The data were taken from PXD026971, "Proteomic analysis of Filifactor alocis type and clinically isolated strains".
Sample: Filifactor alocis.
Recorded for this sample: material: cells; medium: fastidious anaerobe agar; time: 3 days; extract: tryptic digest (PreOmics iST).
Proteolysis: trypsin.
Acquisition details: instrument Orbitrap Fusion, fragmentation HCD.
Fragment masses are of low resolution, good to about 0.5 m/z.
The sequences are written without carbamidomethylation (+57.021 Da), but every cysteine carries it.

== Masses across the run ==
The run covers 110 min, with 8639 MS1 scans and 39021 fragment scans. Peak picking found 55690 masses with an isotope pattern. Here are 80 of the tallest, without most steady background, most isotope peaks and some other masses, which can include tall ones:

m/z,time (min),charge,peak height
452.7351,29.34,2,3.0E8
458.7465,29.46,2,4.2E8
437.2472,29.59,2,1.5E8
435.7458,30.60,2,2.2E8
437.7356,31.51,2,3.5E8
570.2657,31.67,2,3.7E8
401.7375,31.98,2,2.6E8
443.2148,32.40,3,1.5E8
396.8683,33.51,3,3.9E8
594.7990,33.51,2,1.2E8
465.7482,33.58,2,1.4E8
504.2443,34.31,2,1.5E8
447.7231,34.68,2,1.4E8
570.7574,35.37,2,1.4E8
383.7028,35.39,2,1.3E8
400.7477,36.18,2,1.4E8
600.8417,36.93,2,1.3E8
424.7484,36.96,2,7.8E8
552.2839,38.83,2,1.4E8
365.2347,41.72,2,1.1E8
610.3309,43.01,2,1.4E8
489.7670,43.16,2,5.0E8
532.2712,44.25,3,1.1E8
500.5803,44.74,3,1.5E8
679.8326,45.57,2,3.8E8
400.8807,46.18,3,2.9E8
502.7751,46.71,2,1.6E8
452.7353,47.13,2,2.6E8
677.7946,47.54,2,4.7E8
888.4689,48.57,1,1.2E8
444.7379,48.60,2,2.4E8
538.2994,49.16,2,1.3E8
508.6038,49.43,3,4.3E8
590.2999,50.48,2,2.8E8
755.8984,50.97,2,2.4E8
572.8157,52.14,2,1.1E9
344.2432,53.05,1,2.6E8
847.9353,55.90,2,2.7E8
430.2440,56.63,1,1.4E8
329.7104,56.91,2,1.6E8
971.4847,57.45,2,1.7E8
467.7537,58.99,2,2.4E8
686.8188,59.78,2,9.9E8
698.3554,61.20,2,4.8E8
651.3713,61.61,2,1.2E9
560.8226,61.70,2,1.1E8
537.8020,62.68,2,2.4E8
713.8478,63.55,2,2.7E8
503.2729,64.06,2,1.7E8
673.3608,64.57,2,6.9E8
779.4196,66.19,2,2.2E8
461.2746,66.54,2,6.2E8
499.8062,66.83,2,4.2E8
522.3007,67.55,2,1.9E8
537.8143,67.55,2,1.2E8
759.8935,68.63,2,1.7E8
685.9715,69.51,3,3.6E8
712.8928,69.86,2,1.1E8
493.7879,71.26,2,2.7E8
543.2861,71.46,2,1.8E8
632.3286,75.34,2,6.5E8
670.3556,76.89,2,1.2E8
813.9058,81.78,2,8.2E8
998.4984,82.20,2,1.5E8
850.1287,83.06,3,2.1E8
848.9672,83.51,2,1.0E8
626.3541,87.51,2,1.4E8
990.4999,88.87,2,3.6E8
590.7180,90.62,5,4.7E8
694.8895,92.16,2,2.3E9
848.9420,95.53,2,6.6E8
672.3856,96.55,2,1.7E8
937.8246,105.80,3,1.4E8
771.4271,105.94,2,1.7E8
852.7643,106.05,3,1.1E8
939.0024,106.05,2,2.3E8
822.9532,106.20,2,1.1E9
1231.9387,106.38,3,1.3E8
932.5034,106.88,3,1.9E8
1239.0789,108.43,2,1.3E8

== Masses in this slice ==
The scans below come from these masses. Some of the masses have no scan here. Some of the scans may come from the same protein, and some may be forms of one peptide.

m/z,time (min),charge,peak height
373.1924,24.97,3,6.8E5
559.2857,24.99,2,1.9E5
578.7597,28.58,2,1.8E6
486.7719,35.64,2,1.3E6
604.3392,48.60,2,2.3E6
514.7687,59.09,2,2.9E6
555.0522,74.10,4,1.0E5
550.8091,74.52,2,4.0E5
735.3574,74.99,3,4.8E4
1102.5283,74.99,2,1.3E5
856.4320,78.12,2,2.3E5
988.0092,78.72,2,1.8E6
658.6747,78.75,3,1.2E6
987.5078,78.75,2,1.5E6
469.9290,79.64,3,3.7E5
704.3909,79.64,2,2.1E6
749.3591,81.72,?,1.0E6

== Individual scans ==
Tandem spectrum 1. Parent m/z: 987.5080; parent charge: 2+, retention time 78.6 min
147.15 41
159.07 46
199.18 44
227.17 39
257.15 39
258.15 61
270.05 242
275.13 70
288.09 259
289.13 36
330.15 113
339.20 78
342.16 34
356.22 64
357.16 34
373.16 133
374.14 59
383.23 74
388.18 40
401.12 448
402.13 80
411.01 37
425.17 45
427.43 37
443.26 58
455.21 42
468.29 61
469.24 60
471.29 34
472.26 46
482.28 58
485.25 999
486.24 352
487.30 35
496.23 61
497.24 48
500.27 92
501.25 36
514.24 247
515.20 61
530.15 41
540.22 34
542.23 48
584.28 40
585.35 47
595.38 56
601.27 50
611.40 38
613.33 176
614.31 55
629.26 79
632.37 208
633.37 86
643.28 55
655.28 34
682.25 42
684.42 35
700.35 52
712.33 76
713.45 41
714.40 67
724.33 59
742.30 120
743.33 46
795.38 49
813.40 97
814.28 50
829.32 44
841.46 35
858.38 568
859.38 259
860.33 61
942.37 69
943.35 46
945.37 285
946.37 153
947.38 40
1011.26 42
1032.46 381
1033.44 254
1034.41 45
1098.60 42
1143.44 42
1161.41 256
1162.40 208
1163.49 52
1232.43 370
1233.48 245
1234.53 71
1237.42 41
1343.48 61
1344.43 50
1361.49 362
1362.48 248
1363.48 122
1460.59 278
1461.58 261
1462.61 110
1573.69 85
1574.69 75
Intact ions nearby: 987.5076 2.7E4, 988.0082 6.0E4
Marked peaks: 147.15 -> y1, 159.07 -> b2, 257.15 -> y2-H2O, 258.15 -> y2-NH3, 270.05 -> b3-H2O, 275.13 -> y2, 288.09 -> b3, 373.16 -> a4, 383.23 -> b4-H2O, 388.18 -> y3, 401.12 -> b4, 402.13 -> b4 13C, 468.29 -> y4-NH3, 485.25 -> y4, 486.24 -> y4 13C, 496.23 -> b5-H2O, 514.24 -> b5, 515.20 -> b5 13C, 585.35 -> a6, 595.38 -> b6-H2O, 613.33 -> b6, 632.37 -> y5, 633.37 -> y5 13C, 714.40 -> a7, 724.33 -> b7-H2O, 742.30 -> b7, 795.38 -> b8-H2O, 813.40 -> b8, 814.28 -> b8 13C, 841.46 -> y7-NH3, 858.38 -> y7, 859.38 -> y7 13C, 942.37 -> b9, 943.35 -> b9 13C, 945.37 -> y8, 946.37 -> y8 13C, 1032.46 -> y9, 1033.44 -> y9 13C, 1143.44 -> y10-H2O, 1161.41 -> y10, 1162.40 -> y10 13C, 1232.43 -> y11, 1233.48 -> y11 13C, 1343.48 -> y12-H2O, 1344.43 -> y12-H2O 13C, 1361.49 -> y12, 1362.48 -> y12 13C, 1460.59 -> y13, 1461.58 -> y13 13C, 1573.69 -> y14, 1574.69 -> y14 13C
Match: ASEIIVEAESSPEFPLQK
Conf.: 0.99
From: Asparagine--tRNA ligase (asnS, D6GRZ9)

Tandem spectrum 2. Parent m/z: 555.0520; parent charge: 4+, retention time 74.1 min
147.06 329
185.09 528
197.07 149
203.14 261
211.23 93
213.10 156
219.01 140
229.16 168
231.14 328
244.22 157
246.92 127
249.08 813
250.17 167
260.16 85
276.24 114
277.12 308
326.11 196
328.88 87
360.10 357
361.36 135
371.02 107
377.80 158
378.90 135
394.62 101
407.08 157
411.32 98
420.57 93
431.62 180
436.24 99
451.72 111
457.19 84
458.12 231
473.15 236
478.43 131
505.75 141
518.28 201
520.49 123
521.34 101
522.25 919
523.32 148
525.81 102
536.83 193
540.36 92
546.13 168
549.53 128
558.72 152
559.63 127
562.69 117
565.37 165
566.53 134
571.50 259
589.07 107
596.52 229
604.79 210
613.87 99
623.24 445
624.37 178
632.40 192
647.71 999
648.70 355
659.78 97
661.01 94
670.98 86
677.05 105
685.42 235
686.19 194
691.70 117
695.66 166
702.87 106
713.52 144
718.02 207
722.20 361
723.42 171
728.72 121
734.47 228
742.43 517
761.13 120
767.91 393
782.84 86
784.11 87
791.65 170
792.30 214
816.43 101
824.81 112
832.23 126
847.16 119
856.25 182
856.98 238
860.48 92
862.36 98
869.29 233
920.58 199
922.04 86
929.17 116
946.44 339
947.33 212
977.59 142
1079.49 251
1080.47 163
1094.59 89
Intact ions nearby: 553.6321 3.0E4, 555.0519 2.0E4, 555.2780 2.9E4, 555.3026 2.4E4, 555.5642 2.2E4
Marked peaks: 147.06 -> y1, 244.22 -> y2, 249.08 -> a2, 277.12 -> b2, 360.10 -> b3-H2O, 407.08 -> y3, 505.75 -> b8^2+, 522.25 -> y4, 523.32 -> y4 13C, 540.36 -> y9^2+, 623.24 -> y5, 624.37 -> y5 13C, 647.71 -> y16^3+, 722.20 -> y6, 791.65 -> y13^2+, 869.29 -> y7, 920.58 -> y15^2+, 1079.49 -> y9, 1080.47 -> y9 13C
Match: YLTEEVFKKPLFVTDYPK
Conf.: 0.99
From: Asparagine--tRNA ligase (asnS, D6GRZ9)

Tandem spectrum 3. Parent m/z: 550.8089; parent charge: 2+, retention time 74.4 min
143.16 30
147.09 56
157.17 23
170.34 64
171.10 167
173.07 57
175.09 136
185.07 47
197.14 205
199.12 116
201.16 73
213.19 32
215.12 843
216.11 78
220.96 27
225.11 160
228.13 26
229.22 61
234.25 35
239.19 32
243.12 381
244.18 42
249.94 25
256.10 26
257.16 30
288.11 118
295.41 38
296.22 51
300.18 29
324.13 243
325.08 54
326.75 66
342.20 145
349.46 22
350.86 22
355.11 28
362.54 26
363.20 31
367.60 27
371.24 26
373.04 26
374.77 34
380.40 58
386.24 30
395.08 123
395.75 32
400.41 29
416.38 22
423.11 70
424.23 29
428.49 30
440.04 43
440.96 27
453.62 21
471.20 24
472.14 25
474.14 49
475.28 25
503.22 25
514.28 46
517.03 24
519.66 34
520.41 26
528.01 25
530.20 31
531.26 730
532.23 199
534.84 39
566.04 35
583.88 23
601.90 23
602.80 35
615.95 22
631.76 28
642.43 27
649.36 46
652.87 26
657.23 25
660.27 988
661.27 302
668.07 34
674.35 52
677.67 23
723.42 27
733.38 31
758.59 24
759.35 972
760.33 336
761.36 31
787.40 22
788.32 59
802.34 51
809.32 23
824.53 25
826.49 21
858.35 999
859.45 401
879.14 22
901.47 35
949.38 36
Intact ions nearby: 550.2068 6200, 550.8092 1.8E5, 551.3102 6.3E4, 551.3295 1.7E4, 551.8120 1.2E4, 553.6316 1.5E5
Marked peaks: 175.09 -> y1, 215.12 -> a2, 225.11 -> b2-H2O, 243.12 -> b2, 288.11 -> y2, 324.13 -> b3-H2O, 342.20 -> b3, 474.14 -> y3, 531.26 -> y4, 532.23 -> y4 13C, 660.27 -> y5, 661.27 -> y5 13C, 759.35 -> y6, 760.33 -> y6 13C, 858.35 -> y7, 859.45 -> y7 13C
Match: EIVVEGWIR
Conf.: 0.99
From: Asparagine--tRNA ligase (asnS, D6GRZ9)

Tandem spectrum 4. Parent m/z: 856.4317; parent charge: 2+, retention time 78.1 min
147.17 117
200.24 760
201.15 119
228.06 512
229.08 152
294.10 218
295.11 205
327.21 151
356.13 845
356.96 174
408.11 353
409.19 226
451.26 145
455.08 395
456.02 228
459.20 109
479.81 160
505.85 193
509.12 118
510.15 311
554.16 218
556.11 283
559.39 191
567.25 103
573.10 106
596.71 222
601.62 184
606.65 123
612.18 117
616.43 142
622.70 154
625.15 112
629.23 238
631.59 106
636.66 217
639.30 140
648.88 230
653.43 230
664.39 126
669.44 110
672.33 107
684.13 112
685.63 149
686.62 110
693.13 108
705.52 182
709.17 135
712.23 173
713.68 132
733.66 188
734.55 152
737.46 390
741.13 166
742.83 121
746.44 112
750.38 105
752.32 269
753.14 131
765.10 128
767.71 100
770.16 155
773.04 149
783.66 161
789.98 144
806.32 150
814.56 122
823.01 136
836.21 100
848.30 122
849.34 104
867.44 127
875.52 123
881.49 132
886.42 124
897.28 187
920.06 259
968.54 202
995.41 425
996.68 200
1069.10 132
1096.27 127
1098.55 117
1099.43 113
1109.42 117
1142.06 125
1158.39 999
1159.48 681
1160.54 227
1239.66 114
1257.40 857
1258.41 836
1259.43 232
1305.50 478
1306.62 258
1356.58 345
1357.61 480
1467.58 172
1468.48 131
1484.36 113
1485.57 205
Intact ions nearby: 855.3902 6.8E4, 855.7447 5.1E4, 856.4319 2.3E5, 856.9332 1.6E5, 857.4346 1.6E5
Marked peaks: 147.17 -> y1, 200.24 -> a2, 228.06 -> b2, 294.10 -> y2, 356.13 -> b3, 356.96 -> b3 13C, 455.08 -> b4, 510.15 -> y4, 554.16 -> b5, 629.23 -> y10^2+, 737.46 -> y6, 742.83 -> y12^2+, 995.41 -> y8, 1158.39 -> y9, 1159.48 -> y9 13C, 1257.40 -> y10, 1258.41 -> y10 13C, 1356.58 -> y11, 1467.58 -> y12-NH3, 1468.48 -> y12-NH3 13C
Match: NLQVVYEENLTDFK
Conf.: 0.99
From: Asparagine--tRNA ligase (asnS, D6GRZ9)

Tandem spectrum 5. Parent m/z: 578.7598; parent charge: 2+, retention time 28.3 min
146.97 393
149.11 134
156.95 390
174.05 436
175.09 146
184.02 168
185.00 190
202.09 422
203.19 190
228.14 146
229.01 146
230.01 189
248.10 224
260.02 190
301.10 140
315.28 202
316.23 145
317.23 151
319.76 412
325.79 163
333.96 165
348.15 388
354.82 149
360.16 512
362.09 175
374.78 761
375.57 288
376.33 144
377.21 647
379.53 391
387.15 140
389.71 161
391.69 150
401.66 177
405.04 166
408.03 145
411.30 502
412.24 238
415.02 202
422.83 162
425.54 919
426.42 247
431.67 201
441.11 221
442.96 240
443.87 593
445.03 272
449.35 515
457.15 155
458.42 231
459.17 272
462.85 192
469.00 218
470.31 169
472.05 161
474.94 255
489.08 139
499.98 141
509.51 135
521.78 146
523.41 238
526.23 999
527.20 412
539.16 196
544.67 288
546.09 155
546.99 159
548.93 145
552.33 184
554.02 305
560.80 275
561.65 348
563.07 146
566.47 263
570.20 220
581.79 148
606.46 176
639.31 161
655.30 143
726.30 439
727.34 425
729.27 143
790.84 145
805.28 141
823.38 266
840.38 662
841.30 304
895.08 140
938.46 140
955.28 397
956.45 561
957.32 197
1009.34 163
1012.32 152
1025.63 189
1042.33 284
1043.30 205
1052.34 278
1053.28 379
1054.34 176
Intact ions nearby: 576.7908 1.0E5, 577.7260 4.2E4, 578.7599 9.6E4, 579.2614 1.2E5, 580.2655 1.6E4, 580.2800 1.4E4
Marked peaks: 146.97 -> y1, 174.05 -> a2, 184.02 -> b2-H2O, 185.00 -> b2-NH3, 202.09 -> b2, 248.10 -> y2, 317.23 -> b3, 411.30 -> y3, 521.78 -> y9^2+, 526.23 -> y4, 527.20 -> y4 13C, 639.31 -> y5, 726.30 -> y6, 729.27 -> b7-NH3, 823.38 -> y7-NH3, 840.38 -> y7, 841.30 -> y7 13C, 955.28 -> y8
Match: NSDNSIDYTK
Conf.: 0.99
From: Asparagine--tRNA ligase (asnS, D6GRZ9)

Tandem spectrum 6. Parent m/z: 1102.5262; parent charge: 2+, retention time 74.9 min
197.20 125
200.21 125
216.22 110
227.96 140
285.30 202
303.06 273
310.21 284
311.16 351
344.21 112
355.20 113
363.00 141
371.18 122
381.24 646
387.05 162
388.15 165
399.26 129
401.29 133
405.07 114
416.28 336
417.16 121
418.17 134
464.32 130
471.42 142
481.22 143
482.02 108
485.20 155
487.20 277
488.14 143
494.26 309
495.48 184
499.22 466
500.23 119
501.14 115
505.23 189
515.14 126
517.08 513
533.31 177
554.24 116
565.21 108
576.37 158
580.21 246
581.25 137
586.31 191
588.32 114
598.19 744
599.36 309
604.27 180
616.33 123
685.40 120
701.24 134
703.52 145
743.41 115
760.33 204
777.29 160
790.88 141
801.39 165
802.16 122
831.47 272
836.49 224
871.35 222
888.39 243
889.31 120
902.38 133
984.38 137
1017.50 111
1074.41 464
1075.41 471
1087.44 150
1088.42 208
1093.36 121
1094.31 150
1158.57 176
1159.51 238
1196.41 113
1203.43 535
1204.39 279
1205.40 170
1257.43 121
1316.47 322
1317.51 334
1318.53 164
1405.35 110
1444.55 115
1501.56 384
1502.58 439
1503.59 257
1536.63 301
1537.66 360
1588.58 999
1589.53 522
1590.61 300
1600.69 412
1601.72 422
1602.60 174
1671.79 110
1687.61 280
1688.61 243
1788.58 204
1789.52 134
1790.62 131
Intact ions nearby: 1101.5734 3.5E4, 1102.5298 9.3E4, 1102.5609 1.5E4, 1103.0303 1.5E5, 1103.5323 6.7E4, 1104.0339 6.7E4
Marked peaks: 303.06 -> b3, 310.21 -> y2, 363.00 -> y3-H2O, 381.24 -> y3, 388.15 -> a4, 416.28 -> b4, 417.16 -> b4 13C, 494.26 -> y4, 499.22 -> b5-H2O, 517.08 -> b5, 565.21 -> y5, 588.32 -> a6, 598.19 -> b6-H2O, 599.36 -> b6-H2O 13C, 616.33 -> b6, 760.33 -> b8, 871.35 -> b9-NH3 or y7-NH3, 888.39 -> y7 or b9, 984.38 -> b10-NH3, 1017.50 -> y8, 1074.41 -> y9, 1093.36 -> parent-H2O^2+, 1203.43 -> y10, 1204.39 -> y10 13C, 1316.47 -> y11, 1317.51 -> y11 13C, 1444.55 -> y12, 1501.56 -> y13, 1502.58 -> y13 13C, 1588.58 -> y14, 1589.53 -> y14 13C, 1687.61 -> y15, 1688.61 -> y15 13C, 1788.58 -> y16, 1789.52 -> y16 13C
Match: STNLTVSGQLEGECYALAYK
Conf.: 0.99
From: Asparagine--tRNA ligase (asnS, D6GRZ9)

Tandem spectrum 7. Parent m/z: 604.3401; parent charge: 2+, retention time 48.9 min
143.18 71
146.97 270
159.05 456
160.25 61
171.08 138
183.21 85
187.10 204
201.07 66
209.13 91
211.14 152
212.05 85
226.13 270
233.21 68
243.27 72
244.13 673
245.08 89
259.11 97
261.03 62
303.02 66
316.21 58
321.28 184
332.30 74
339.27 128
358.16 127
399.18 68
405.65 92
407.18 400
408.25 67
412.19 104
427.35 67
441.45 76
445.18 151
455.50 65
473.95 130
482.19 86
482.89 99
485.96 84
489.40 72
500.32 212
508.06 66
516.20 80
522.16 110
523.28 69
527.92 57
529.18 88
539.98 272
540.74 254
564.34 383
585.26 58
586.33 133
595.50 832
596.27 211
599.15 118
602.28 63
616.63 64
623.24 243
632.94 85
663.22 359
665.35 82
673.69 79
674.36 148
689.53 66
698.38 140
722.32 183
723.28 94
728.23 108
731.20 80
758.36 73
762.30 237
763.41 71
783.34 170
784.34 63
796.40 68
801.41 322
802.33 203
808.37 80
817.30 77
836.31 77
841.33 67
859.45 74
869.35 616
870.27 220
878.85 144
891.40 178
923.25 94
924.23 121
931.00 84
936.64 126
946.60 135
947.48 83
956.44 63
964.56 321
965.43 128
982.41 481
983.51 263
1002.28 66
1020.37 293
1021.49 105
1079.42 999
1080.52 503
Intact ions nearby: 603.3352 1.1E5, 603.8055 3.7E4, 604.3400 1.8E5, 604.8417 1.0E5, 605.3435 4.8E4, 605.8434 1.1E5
Compared with scan 2, this peptide measures about 1009.51 Da lighter. Recurring here: scan 2's y1, y2, y3, y4, y5, y6, y7 and y9.
Marked peaks: 146.97 -> y1, 209.13 -> b2-NH3, 226.13 -> b2, 244.13 -> y2, 339.27 -> b3, 407.18 -> y3, 408.25 -> y3 13C, 482.89 -> b8^2+ or y8-H2O^2+, 522.16 -> y4, 585.26 -> b5, 595.50 -> parent-H2O^2+, 623.24 -> y5, 722.32 -> y6, 723.28 -> y6 13C, 783.34 -> b7-H2O, 801.41 -> b7, 802.33 -> b7 13C, 869.35 -> y7, 870.27 -> y7 13C, 964.56 -> b8, 982.41 -> y8, 983.51 -> y8 13C, 1079.42 -> y9, 1080.52 -> y9 13C
Match: KPLFVTDYPK
Conf.: 0.99
From: Asparagine--tRNA ligase (asnS, D6GRZ9)

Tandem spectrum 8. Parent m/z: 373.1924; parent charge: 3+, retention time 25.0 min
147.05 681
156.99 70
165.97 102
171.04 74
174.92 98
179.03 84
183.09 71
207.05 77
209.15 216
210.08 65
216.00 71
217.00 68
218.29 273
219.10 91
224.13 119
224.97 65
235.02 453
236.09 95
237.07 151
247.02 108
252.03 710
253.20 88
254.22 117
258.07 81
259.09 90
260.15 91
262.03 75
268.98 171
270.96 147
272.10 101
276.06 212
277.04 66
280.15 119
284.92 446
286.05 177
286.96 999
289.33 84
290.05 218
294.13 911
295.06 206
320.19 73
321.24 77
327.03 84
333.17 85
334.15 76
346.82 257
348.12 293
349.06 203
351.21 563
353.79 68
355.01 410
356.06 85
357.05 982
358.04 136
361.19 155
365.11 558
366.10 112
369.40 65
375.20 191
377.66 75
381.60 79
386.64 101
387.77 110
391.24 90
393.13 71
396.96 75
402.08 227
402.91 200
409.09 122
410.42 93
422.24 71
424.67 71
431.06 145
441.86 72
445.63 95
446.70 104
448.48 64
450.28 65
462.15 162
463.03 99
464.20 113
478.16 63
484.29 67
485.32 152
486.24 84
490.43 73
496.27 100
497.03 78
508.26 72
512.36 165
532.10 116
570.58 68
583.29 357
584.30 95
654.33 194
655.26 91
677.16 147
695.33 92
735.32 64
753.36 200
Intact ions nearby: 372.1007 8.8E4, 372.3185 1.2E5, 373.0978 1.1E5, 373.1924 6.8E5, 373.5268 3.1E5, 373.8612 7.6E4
Marked peaks: 147.05 -> y1, 183.09 -> b3^2+, 294.13 -> y2, 348.12 -> b3-NH3, 355.01 -> b7^2+, 365.11 -> b3, 366.10 -> b3 13C, 409.09 -> y3, 445.63 -> y8^2+, 464.20 -> b4, 478.16 -> y4-H2O, 496.27 -> y4, 583.29 -> y5, 584.30 -> y5 13C, 654.33 -> y6, 655.26 -> y6 13C, 735.32 -> y7-H2O, 753.36 -> y7
Match: LNHVASSDFK
Conf.: 0.99
From: Asparagine--tRNA ligase (asnS, D6GRZ9)

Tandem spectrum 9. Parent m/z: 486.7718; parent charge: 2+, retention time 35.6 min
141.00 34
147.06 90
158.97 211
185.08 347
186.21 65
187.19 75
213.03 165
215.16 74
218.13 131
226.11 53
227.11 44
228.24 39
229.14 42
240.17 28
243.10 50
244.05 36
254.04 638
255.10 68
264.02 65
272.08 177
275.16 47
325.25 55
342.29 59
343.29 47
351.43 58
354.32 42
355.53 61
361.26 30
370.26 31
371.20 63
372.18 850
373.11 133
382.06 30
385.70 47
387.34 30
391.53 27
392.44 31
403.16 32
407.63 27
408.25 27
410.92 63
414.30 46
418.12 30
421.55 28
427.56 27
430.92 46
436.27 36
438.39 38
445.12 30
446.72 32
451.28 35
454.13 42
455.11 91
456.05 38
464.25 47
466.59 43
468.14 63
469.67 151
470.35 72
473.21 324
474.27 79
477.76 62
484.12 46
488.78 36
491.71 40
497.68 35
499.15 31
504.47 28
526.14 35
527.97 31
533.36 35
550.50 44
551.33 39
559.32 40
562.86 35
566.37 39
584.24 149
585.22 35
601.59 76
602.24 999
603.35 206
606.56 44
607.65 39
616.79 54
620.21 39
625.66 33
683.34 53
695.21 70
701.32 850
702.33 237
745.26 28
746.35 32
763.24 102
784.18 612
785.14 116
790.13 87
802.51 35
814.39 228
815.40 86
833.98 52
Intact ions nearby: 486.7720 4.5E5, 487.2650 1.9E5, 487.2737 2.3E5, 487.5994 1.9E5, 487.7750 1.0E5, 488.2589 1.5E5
Marked peaks: 141.00 -> b2-H2O, 147.06 -> y1, 158.97 -> b2, 218.13 -> y2, 254.04 -> b3-H2O, 272.08 -> b3, 275.16 -> y3, 371.20 -> b4, 372.18 -> y4, 373.11 -> y4 13C, 455.11 -> y5-H2O, 456.05 -> y5-H2O 13C, 473.21 -> y5, 474.27 -> y5 13C, 584.24 -> y6-H2O, 602.24 -> y6, 603.35 -> y6 13C, 683.34 -> y7-H2O, 701.32 -> y7, 702.33 -> y7 13C, 814.39 -> y8, 815.40 -> y8 13C
Match: GTLVETPGAK
Conf.: 0.99
From: Asparagine--tRNA ligase (asnS, D6GRZ9)

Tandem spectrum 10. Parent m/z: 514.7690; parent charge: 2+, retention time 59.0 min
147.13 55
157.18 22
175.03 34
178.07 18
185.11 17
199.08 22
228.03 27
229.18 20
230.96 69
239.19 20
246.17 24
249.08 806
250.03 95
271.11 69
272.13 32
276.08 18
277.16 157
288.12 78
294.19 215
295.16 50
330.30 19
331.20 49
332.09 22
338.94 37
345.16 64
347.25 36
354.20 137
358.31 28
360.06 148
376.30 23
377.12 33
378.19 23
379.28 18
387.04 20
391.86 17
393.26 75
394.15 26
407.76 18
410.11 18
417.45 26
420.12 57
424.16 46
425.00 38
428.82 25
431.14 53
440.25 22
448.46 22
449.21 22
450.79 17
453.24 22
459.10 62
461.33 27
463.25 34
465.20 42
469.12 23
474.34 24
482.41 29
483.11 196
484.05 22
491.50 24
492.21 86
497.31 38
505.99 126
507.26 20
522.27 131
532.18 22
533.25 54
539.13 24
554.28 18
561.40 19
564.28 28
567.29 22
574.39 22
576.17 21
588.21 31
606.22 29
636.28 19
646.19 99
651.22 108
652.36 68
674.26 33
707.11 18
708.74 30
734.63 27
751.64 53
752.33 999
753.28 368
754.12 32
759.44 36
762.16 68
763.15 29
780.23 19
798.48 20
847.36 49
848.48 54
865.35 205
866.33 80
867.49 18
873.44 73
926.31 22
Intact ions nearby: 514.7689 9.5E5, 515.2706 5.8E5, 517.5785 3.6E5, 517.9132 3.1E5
Marked peaks: 147.13 -> y1, 249.08 -> a2, 277.16 -> b2, 294.19 -> y2, 360.06 -> b3-H2O, 393.26 -> y3, 394.15 -> y3 13C, 505.99 -> parent-H2O^2+, 507.26 -> b4, 522.27 -> y4, 636.28 -> b5, 651.22 -> y5, 752.33 -> y6, 753.28 -> y6 13C, 865.35 -> y7 or b7-NH3
Match: YLTEEVFK
Conf.: 0.99
From: Asparagine--tRNA ligase (asnS, D6GRZ9)

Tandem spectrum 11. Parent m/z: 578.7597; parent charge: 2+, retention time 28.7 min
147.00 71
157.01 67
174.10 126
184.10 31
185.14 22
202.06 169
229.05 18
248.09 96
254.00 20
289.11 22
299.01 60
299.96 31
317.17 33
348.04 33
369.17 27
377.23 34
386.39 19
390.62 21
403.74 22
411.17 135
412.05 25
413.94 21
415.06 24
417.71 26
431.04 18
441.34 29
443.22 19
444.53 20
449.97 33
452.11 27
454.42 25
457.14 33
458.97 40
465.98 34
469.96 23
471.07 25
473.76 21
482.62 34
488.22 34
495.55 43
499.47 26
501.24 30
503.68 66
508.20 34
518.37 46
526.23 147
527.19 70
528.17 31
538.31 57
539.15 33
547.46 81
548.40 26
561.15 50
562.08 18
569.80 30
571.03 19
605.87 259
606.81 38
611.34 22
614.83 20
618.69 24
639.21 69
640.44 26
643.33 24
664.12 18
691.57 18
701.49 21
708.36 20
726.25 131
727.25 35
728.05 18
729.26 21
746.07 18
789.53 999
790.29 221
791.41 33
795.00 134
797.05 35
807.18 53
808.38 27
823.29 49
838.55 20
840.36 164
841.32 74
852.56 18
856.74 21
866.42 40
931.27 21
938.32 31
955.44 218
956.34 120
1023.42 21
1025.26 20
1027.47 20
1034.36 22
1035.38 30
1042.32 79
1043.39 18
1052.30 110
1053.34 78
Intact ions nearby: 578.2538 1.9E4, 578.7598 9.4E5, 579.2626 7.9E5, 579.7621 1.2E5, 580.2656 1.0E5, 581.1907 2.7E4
Same precursor as scan 5 and at about the same time. The peaks in common include scan 5's y1, y2, y3, y4, y5, y6, y7 and y8.
Marked peaks: 147.00 -> y1, 174.10 -> a2, 184.10 -> b2-H2O, 202.06 -> b2, 248.09 -> y2, 289.11 -> a3, 299.01 -> b3-H2O, 317.17 -> b3, 411.17 -> y3, 412.05 -> y3 13C, 508.20 -> y4-H2O, 526.23 -> y4, 639.21 -> y5, 708.36 -> y6-H2O, 726.25 -> y6, 727.25 -> y6 13C, 729.26 -> b7-NH3, 823.29 -> y7-NH3, 840.36 -> y7, 841.32 -> y7 13C, 938.32 -> y8-NH3, 955.44 -> y8, 956.34 -> y8 13C, 1042.32 -> y9, 1043.39 -> y9 13C
Match: NSDNSIDYTK
Conf.: 0.99
From: Asparagine--tRNA ligase (asnS, D6GRZ9)

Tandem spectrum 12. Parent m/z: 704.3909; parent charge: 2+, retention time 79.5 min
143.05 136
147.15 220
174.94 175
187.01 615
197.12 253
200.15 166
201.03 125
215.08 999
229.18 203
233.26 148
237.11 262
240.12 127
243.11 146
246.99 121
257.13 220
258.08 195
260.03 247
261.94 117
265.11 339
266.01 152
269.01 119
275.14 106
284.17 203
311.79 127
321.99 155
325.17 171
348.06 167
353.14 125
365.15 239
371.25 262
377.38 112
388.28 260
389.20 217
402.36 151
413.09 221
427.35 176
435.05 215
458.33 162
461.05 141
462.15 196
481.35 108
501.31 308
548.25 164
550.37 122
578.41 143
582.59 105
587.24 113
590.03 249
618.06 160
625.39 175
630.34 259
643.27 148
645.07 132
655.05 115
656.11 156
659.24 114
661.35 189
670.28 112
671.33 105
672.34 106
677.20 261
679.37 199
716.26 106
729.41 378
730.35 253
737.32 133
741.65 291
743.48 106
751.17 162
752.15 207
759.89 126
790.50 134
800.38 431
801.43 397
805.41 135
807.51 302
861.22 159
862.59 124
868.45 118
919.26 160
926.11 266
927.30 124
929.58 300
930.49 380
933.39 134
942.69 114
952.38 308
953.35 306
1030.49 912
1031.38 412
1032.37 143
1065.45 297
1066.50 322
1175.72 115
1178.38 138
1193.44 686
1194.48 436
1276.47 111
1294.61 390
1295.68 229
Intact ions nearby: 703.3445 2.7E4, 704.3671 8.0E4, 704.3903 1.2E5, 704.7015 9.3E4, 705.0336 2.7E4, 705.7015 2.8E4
Marked peaks: 147.15 -> y1, 187.01 -> a2, 197.12 -> b2-H2O, 215.08 -> b2, 257.13 -> y2-H2O, 275.14 -> y2, 365.15 -> y6^2+, 388.28 -> y3, 501.31 -> y4, 630.34 -> y5, 661.35 -> b6-H2O, 729.41 -> y6, 800.38 -> y7, 929.58 -> y8, 1030.49 -> y9, 1031.38 -> y9 13C, 1193.44 -> y10, 1194.48 -> y10 13C, 1294.61 -> y11, 1295.68 -> y11 13C
Match: ITYTEAVELLQK
Conf.: 0.99
From: Asparagine--tRNA ligase (asnS, D6GRZ9)

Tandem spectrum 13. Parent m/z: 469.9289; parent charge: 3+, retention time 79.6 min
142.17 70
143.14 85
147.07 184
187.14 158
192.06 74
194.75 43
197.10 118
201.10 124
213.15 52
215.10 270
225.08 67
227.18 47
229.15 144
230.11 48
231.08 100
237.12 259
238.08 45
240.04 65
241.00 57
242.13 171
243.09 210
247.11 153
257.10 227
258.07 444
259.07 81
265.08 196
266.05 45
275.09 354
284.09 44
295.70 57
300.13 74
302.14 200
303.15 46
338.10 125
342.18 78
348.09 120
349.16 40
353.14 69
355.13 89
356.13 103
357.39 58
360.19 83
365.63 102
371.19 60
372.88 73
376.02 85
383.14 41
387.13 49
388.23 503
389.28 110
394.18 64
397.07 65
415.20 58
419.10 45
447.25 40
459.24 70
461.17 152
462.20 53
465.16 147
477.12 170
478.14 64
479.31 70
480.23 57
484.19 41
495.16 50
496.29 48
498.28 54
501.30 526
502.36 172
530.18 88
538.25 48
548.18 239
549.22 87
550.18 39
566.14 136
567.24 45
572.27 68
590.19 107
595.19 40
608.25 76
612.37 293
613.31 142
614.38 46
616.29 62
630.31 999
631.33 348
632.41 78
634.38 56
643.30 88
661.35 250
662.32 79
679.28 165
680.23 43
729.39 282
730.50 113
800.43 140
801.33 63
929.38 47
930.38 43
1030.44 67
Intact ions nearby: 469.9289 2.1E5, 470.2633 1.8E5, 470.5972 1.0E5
The same neutral mass as scan 12, at another charge and at about the same time. The peaks in common include scan 12's y1, y2, y3, y4, y5, y6, y7 and y9.
Marked peaks: 147.07 -> y1, 187.14 -> a2, 197.10 -> b2-H2O, 215.10 -> b2, 257.10 -> y2-H2O, 258.07 -> y2-NH3, 275.09 -> y2, 360.19 -> b3-H2O, 371.19 -> y3-NH3, 388.23 -> y3, 389.28 -> y3 13C, 461.17 -> b4-H2O, 462.20 -> b4-H2O 13C, 465.16 -> y8^2+, 479.31 -> b4, 501.30 -> y4, 502.36 -> y4 13C, 590.19 -> b5-H2O, 608.25 -> b5, 612.37 -> y5-H2O, 630.31 -> y5, 679.28 -> b6, 680.23 -> b6 13C, 729.39 -> y6, 730.50 -> y6 13C, 800.43 -> y7, 801.33 -> y7 13C, 1030.44 -> y9
Match: ITYTEAVELLQK
Conf.: 0.99
From: Asparagine--tRNA ligase (asnS, D6GRZ9)

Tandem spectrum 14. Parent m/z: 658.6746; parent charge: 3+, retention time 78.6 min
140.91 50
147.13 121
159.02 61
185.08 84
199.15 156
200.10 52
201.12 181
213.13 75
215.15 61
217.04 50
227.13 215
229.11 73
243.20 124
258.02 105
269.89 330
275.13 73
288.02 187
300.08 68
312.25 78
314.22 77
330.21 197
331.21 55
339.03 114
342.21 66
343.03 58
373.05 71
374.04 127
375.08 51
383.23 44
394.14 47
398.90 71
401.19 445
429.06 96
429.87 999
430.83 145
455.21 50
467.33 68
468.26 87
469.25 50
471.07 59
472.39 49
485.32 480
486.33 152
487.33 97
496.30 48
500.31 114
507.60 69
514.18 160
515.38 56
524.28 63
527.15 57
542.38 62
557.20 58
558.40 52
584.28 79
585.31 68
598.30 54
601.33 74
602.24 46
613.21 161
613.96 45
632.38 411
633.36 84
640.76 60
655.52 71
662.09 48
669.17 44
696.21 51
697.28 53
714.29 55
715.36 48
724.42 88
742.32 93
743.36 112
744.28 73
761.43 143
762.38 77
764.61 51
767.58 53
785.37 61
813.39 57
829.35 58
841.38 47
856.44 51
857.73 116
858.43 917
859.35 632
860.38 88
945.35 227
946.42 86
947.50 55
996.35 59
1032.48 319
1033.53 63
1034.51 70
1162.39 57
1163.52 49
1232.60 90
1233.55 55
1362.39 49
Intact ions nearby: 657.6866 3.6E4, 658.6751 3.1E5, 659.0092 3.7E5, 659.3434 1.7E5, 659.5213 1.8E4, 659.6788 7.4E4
The same neutral mass as scan 1, at another charge and at about the same time. Recurring here: scan 1's y1, y2, y4, y5, y7, y8, y9 and y11.
Marked peaks: 147.13 -> y1, 159.02 -> b2, 201.12 -> b4^2+, 243.20 -> y4^2+, 258.02 -> y2-NH3 or b5^2+, 275.13 -> y2, 288.02 -> b3, 383.23 -> b4-H2O, 401.19 -> b4, 429.87 -> y7^2+, 468.26 -> y4-NH3, 485.32 -> y4, 486.33 -> y4 13C, 496.30 -> b5-H2O, 514.18 -> b5, 613.21 -> b6, 632.38 -> y5, 633.36 -> y5 13C, 724.42 -> b7-H2O, 742.32 -> b7, 743.36 -> y6-H2O, 761.43 -> y6, 762.38 -> y6 13C, 813.39 -> b8, 858.43 -> y7, 859.35 -> y7 13C, 945.35 -> y8, 946.42 -> y8 13C, 1032.48 -> y9, 1033.53 -> y9 13C, 1232.60 -> y11, 1233.55 -> y11 13C
Match: ASEIIVEAESSPEFPLQK
Conf.: 0.99
From: Asparagine--tRNA ligase (asnS, D6GRZ9)

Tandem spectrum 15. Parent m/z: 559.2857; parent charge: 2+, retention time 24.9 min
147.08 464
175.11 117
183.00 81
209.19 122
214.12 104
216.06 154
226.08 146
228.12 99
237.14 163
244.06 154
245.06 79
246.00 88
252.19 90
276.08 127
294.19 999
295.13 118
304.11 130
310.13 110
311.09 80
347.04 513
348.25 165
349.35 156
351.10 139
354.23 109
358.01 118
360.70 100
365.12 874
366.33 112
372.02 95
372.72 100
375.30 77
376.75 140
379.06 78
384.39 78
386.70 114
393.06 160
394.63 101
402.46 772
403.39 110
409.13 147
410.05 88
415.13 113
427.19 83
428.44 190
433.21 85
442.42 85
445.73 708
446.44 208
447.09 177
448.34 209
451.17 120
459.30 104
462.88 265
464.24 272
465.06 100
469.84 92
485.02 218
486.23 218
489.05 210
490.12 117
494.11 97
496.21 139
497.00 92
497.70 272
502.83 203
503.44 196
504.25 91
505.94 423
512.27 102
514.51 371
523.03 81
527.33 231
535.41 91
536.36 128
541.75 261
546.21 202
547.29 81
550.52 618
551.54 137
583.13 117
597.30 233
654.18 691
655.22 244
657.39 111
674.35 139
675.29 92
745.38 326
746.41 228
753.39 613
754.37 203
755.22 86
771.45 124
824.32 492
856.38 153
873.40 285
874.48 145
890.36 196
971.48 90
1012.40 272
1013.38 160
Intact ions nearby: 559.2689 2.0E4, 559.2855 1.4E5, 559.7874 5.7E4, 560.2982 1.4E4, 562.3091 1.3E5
The same neutral mass as scan 8, at another charge and at about the same time. The peaks in common include that scan's b4, y1, y2, y3, y4, y6, y7 and y8^2+.
Marked peaks: 147.08 -> y1, 228.12 -> b2, 294.19 -> y2, 365.12 -> b3, 409.13 -> y3, 445.73 -> y8^2+, 464.24 -> b4, 465.06 -> b4 13C, 496.21 -> y4, 502.83 -> y9^2+, 550.52 -> parent-H2O^2+, 654.18 -> y6, 655.22 -> y6 13C, 753.39 -> y7, 754.37 -> y7 13C, 824.32 -> b8, 873.40 -> y8-NH3, 874.48 -> y8-NH3 13C, 890.36 -> y8, 971.48 -> b9
Match: LNHVASSDFK
Conf.: 0.99
From: Asparagine--tRNA ligase (asnS, D6GRZ9)

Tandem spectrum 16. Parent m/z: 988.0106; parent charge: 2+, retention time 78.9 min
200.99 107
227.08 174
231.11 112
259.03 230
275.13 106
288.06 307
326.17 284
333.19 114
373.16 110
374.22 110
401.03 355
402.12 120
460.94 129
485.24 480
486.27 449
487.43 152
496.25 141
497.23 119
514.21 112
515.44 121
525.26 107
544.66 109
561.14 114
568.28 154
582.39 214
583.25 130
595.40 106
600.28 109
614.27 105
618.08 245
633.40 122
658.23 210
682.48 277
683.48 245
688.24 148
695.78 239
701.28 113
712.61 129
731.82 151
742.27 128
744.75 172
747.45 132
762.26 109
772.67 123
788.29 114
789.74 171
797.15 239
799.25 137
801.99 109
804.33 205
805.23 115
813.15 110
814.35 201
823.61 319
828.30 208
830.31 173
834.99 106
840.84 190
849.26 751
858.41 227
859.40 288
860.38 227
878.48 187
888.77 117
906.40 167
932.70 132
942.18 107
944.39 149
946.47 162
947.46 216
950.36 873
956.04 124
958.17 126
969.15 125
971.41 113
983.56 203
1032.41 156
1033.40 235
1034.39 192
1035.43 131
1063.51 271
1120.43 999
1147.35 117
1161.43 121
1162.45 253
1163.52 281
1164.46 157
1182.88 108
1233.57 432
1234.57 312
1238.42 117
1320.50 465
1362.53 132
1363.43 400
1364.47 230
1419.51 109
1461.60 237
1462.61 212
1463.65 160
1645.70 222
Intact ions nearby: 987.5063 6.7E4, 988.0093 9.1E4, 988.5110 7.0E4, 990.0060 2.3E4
Compared with scan 14, this peptide measures about 1.00 Da heavier. The peaks in common include that scan's b3, b4, b5 and b7.
Marked peaks: 259.03 -> y2-NH3, 288.06 -> b3, 373.16 -> a4, 401.03 -> b4, 402.12 -> b4 13C, 496.25 -> b5-H2O, 514.21 -> b5, 633.40 -> y5, 742.27 -> b7, 762.26 -> y6, 859.40 -> y7, 946.47 -> y8, 1033.40 -> y9, 1034.39 -> y9 13C, 1162.45 -> y10, 1233.57 -> y11, 1234.57 -> y11 13C, 1362.53 -> y12, 1461.60 -> y13, 1462.61 -> y13 13C
Match: ASEIIVEAESSPEFPLQ(+0.98)K
Conf.: 0.85
From: Asparagine--tRNA ligase (asnS, D6GRZ9)

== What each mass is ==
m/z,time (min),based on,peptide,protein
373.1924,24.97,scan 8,LNHVASSDFK,asnS
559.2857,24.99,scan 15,LNHVASSDFK,asnS
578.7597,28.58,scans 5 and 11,NSDNSIDYTK,asnS
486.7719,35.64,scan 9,GTLVETPGAK,asnS
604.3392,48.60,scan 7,KPLFVTDYPK,asnS
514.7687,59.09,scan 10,YLTEEVFK,asnS
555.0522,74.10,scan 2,YLTEEVFKKPLFVTDYPK,asnS
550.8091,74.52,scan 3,EIVVEGWIR,asnS
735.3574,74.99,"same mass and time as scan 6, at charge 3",STNLTVSGQLEGECYALAYK,asnS
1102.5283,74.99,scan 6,STNLTVSGQLEGECYALAYK,asnS
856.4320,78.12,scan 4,NLQVVYEENLTDFK,asnS
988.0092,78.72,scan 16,ASEIIVEAESSPEFPLQ(+0.98)K,asnS
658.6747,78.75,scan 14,ASEIIVEAESSPEFPLQK,asnS
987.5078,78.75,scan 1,ASEIIVEAESSPEFPLQK,asnS
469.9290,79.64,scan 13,ITYTEAVELLQK,asnS
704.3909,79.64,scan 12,ITYTEAVELLQK,asnS
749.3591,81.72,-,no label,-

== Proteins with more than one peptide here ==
- Scans 1, 2, 3, 4, 5, 6, 7, 8, 9, 10, 11, 12, 13, 14, 15 and 16: 11 peptides of Asparagine--tRNA ligase (asnS, D6GRZ9). These scans cover residues 26-34, 55-68, 83-92, 99-116, 193-202, 208-227, 303-312, 314-325 and 347-364 of its 469 residues.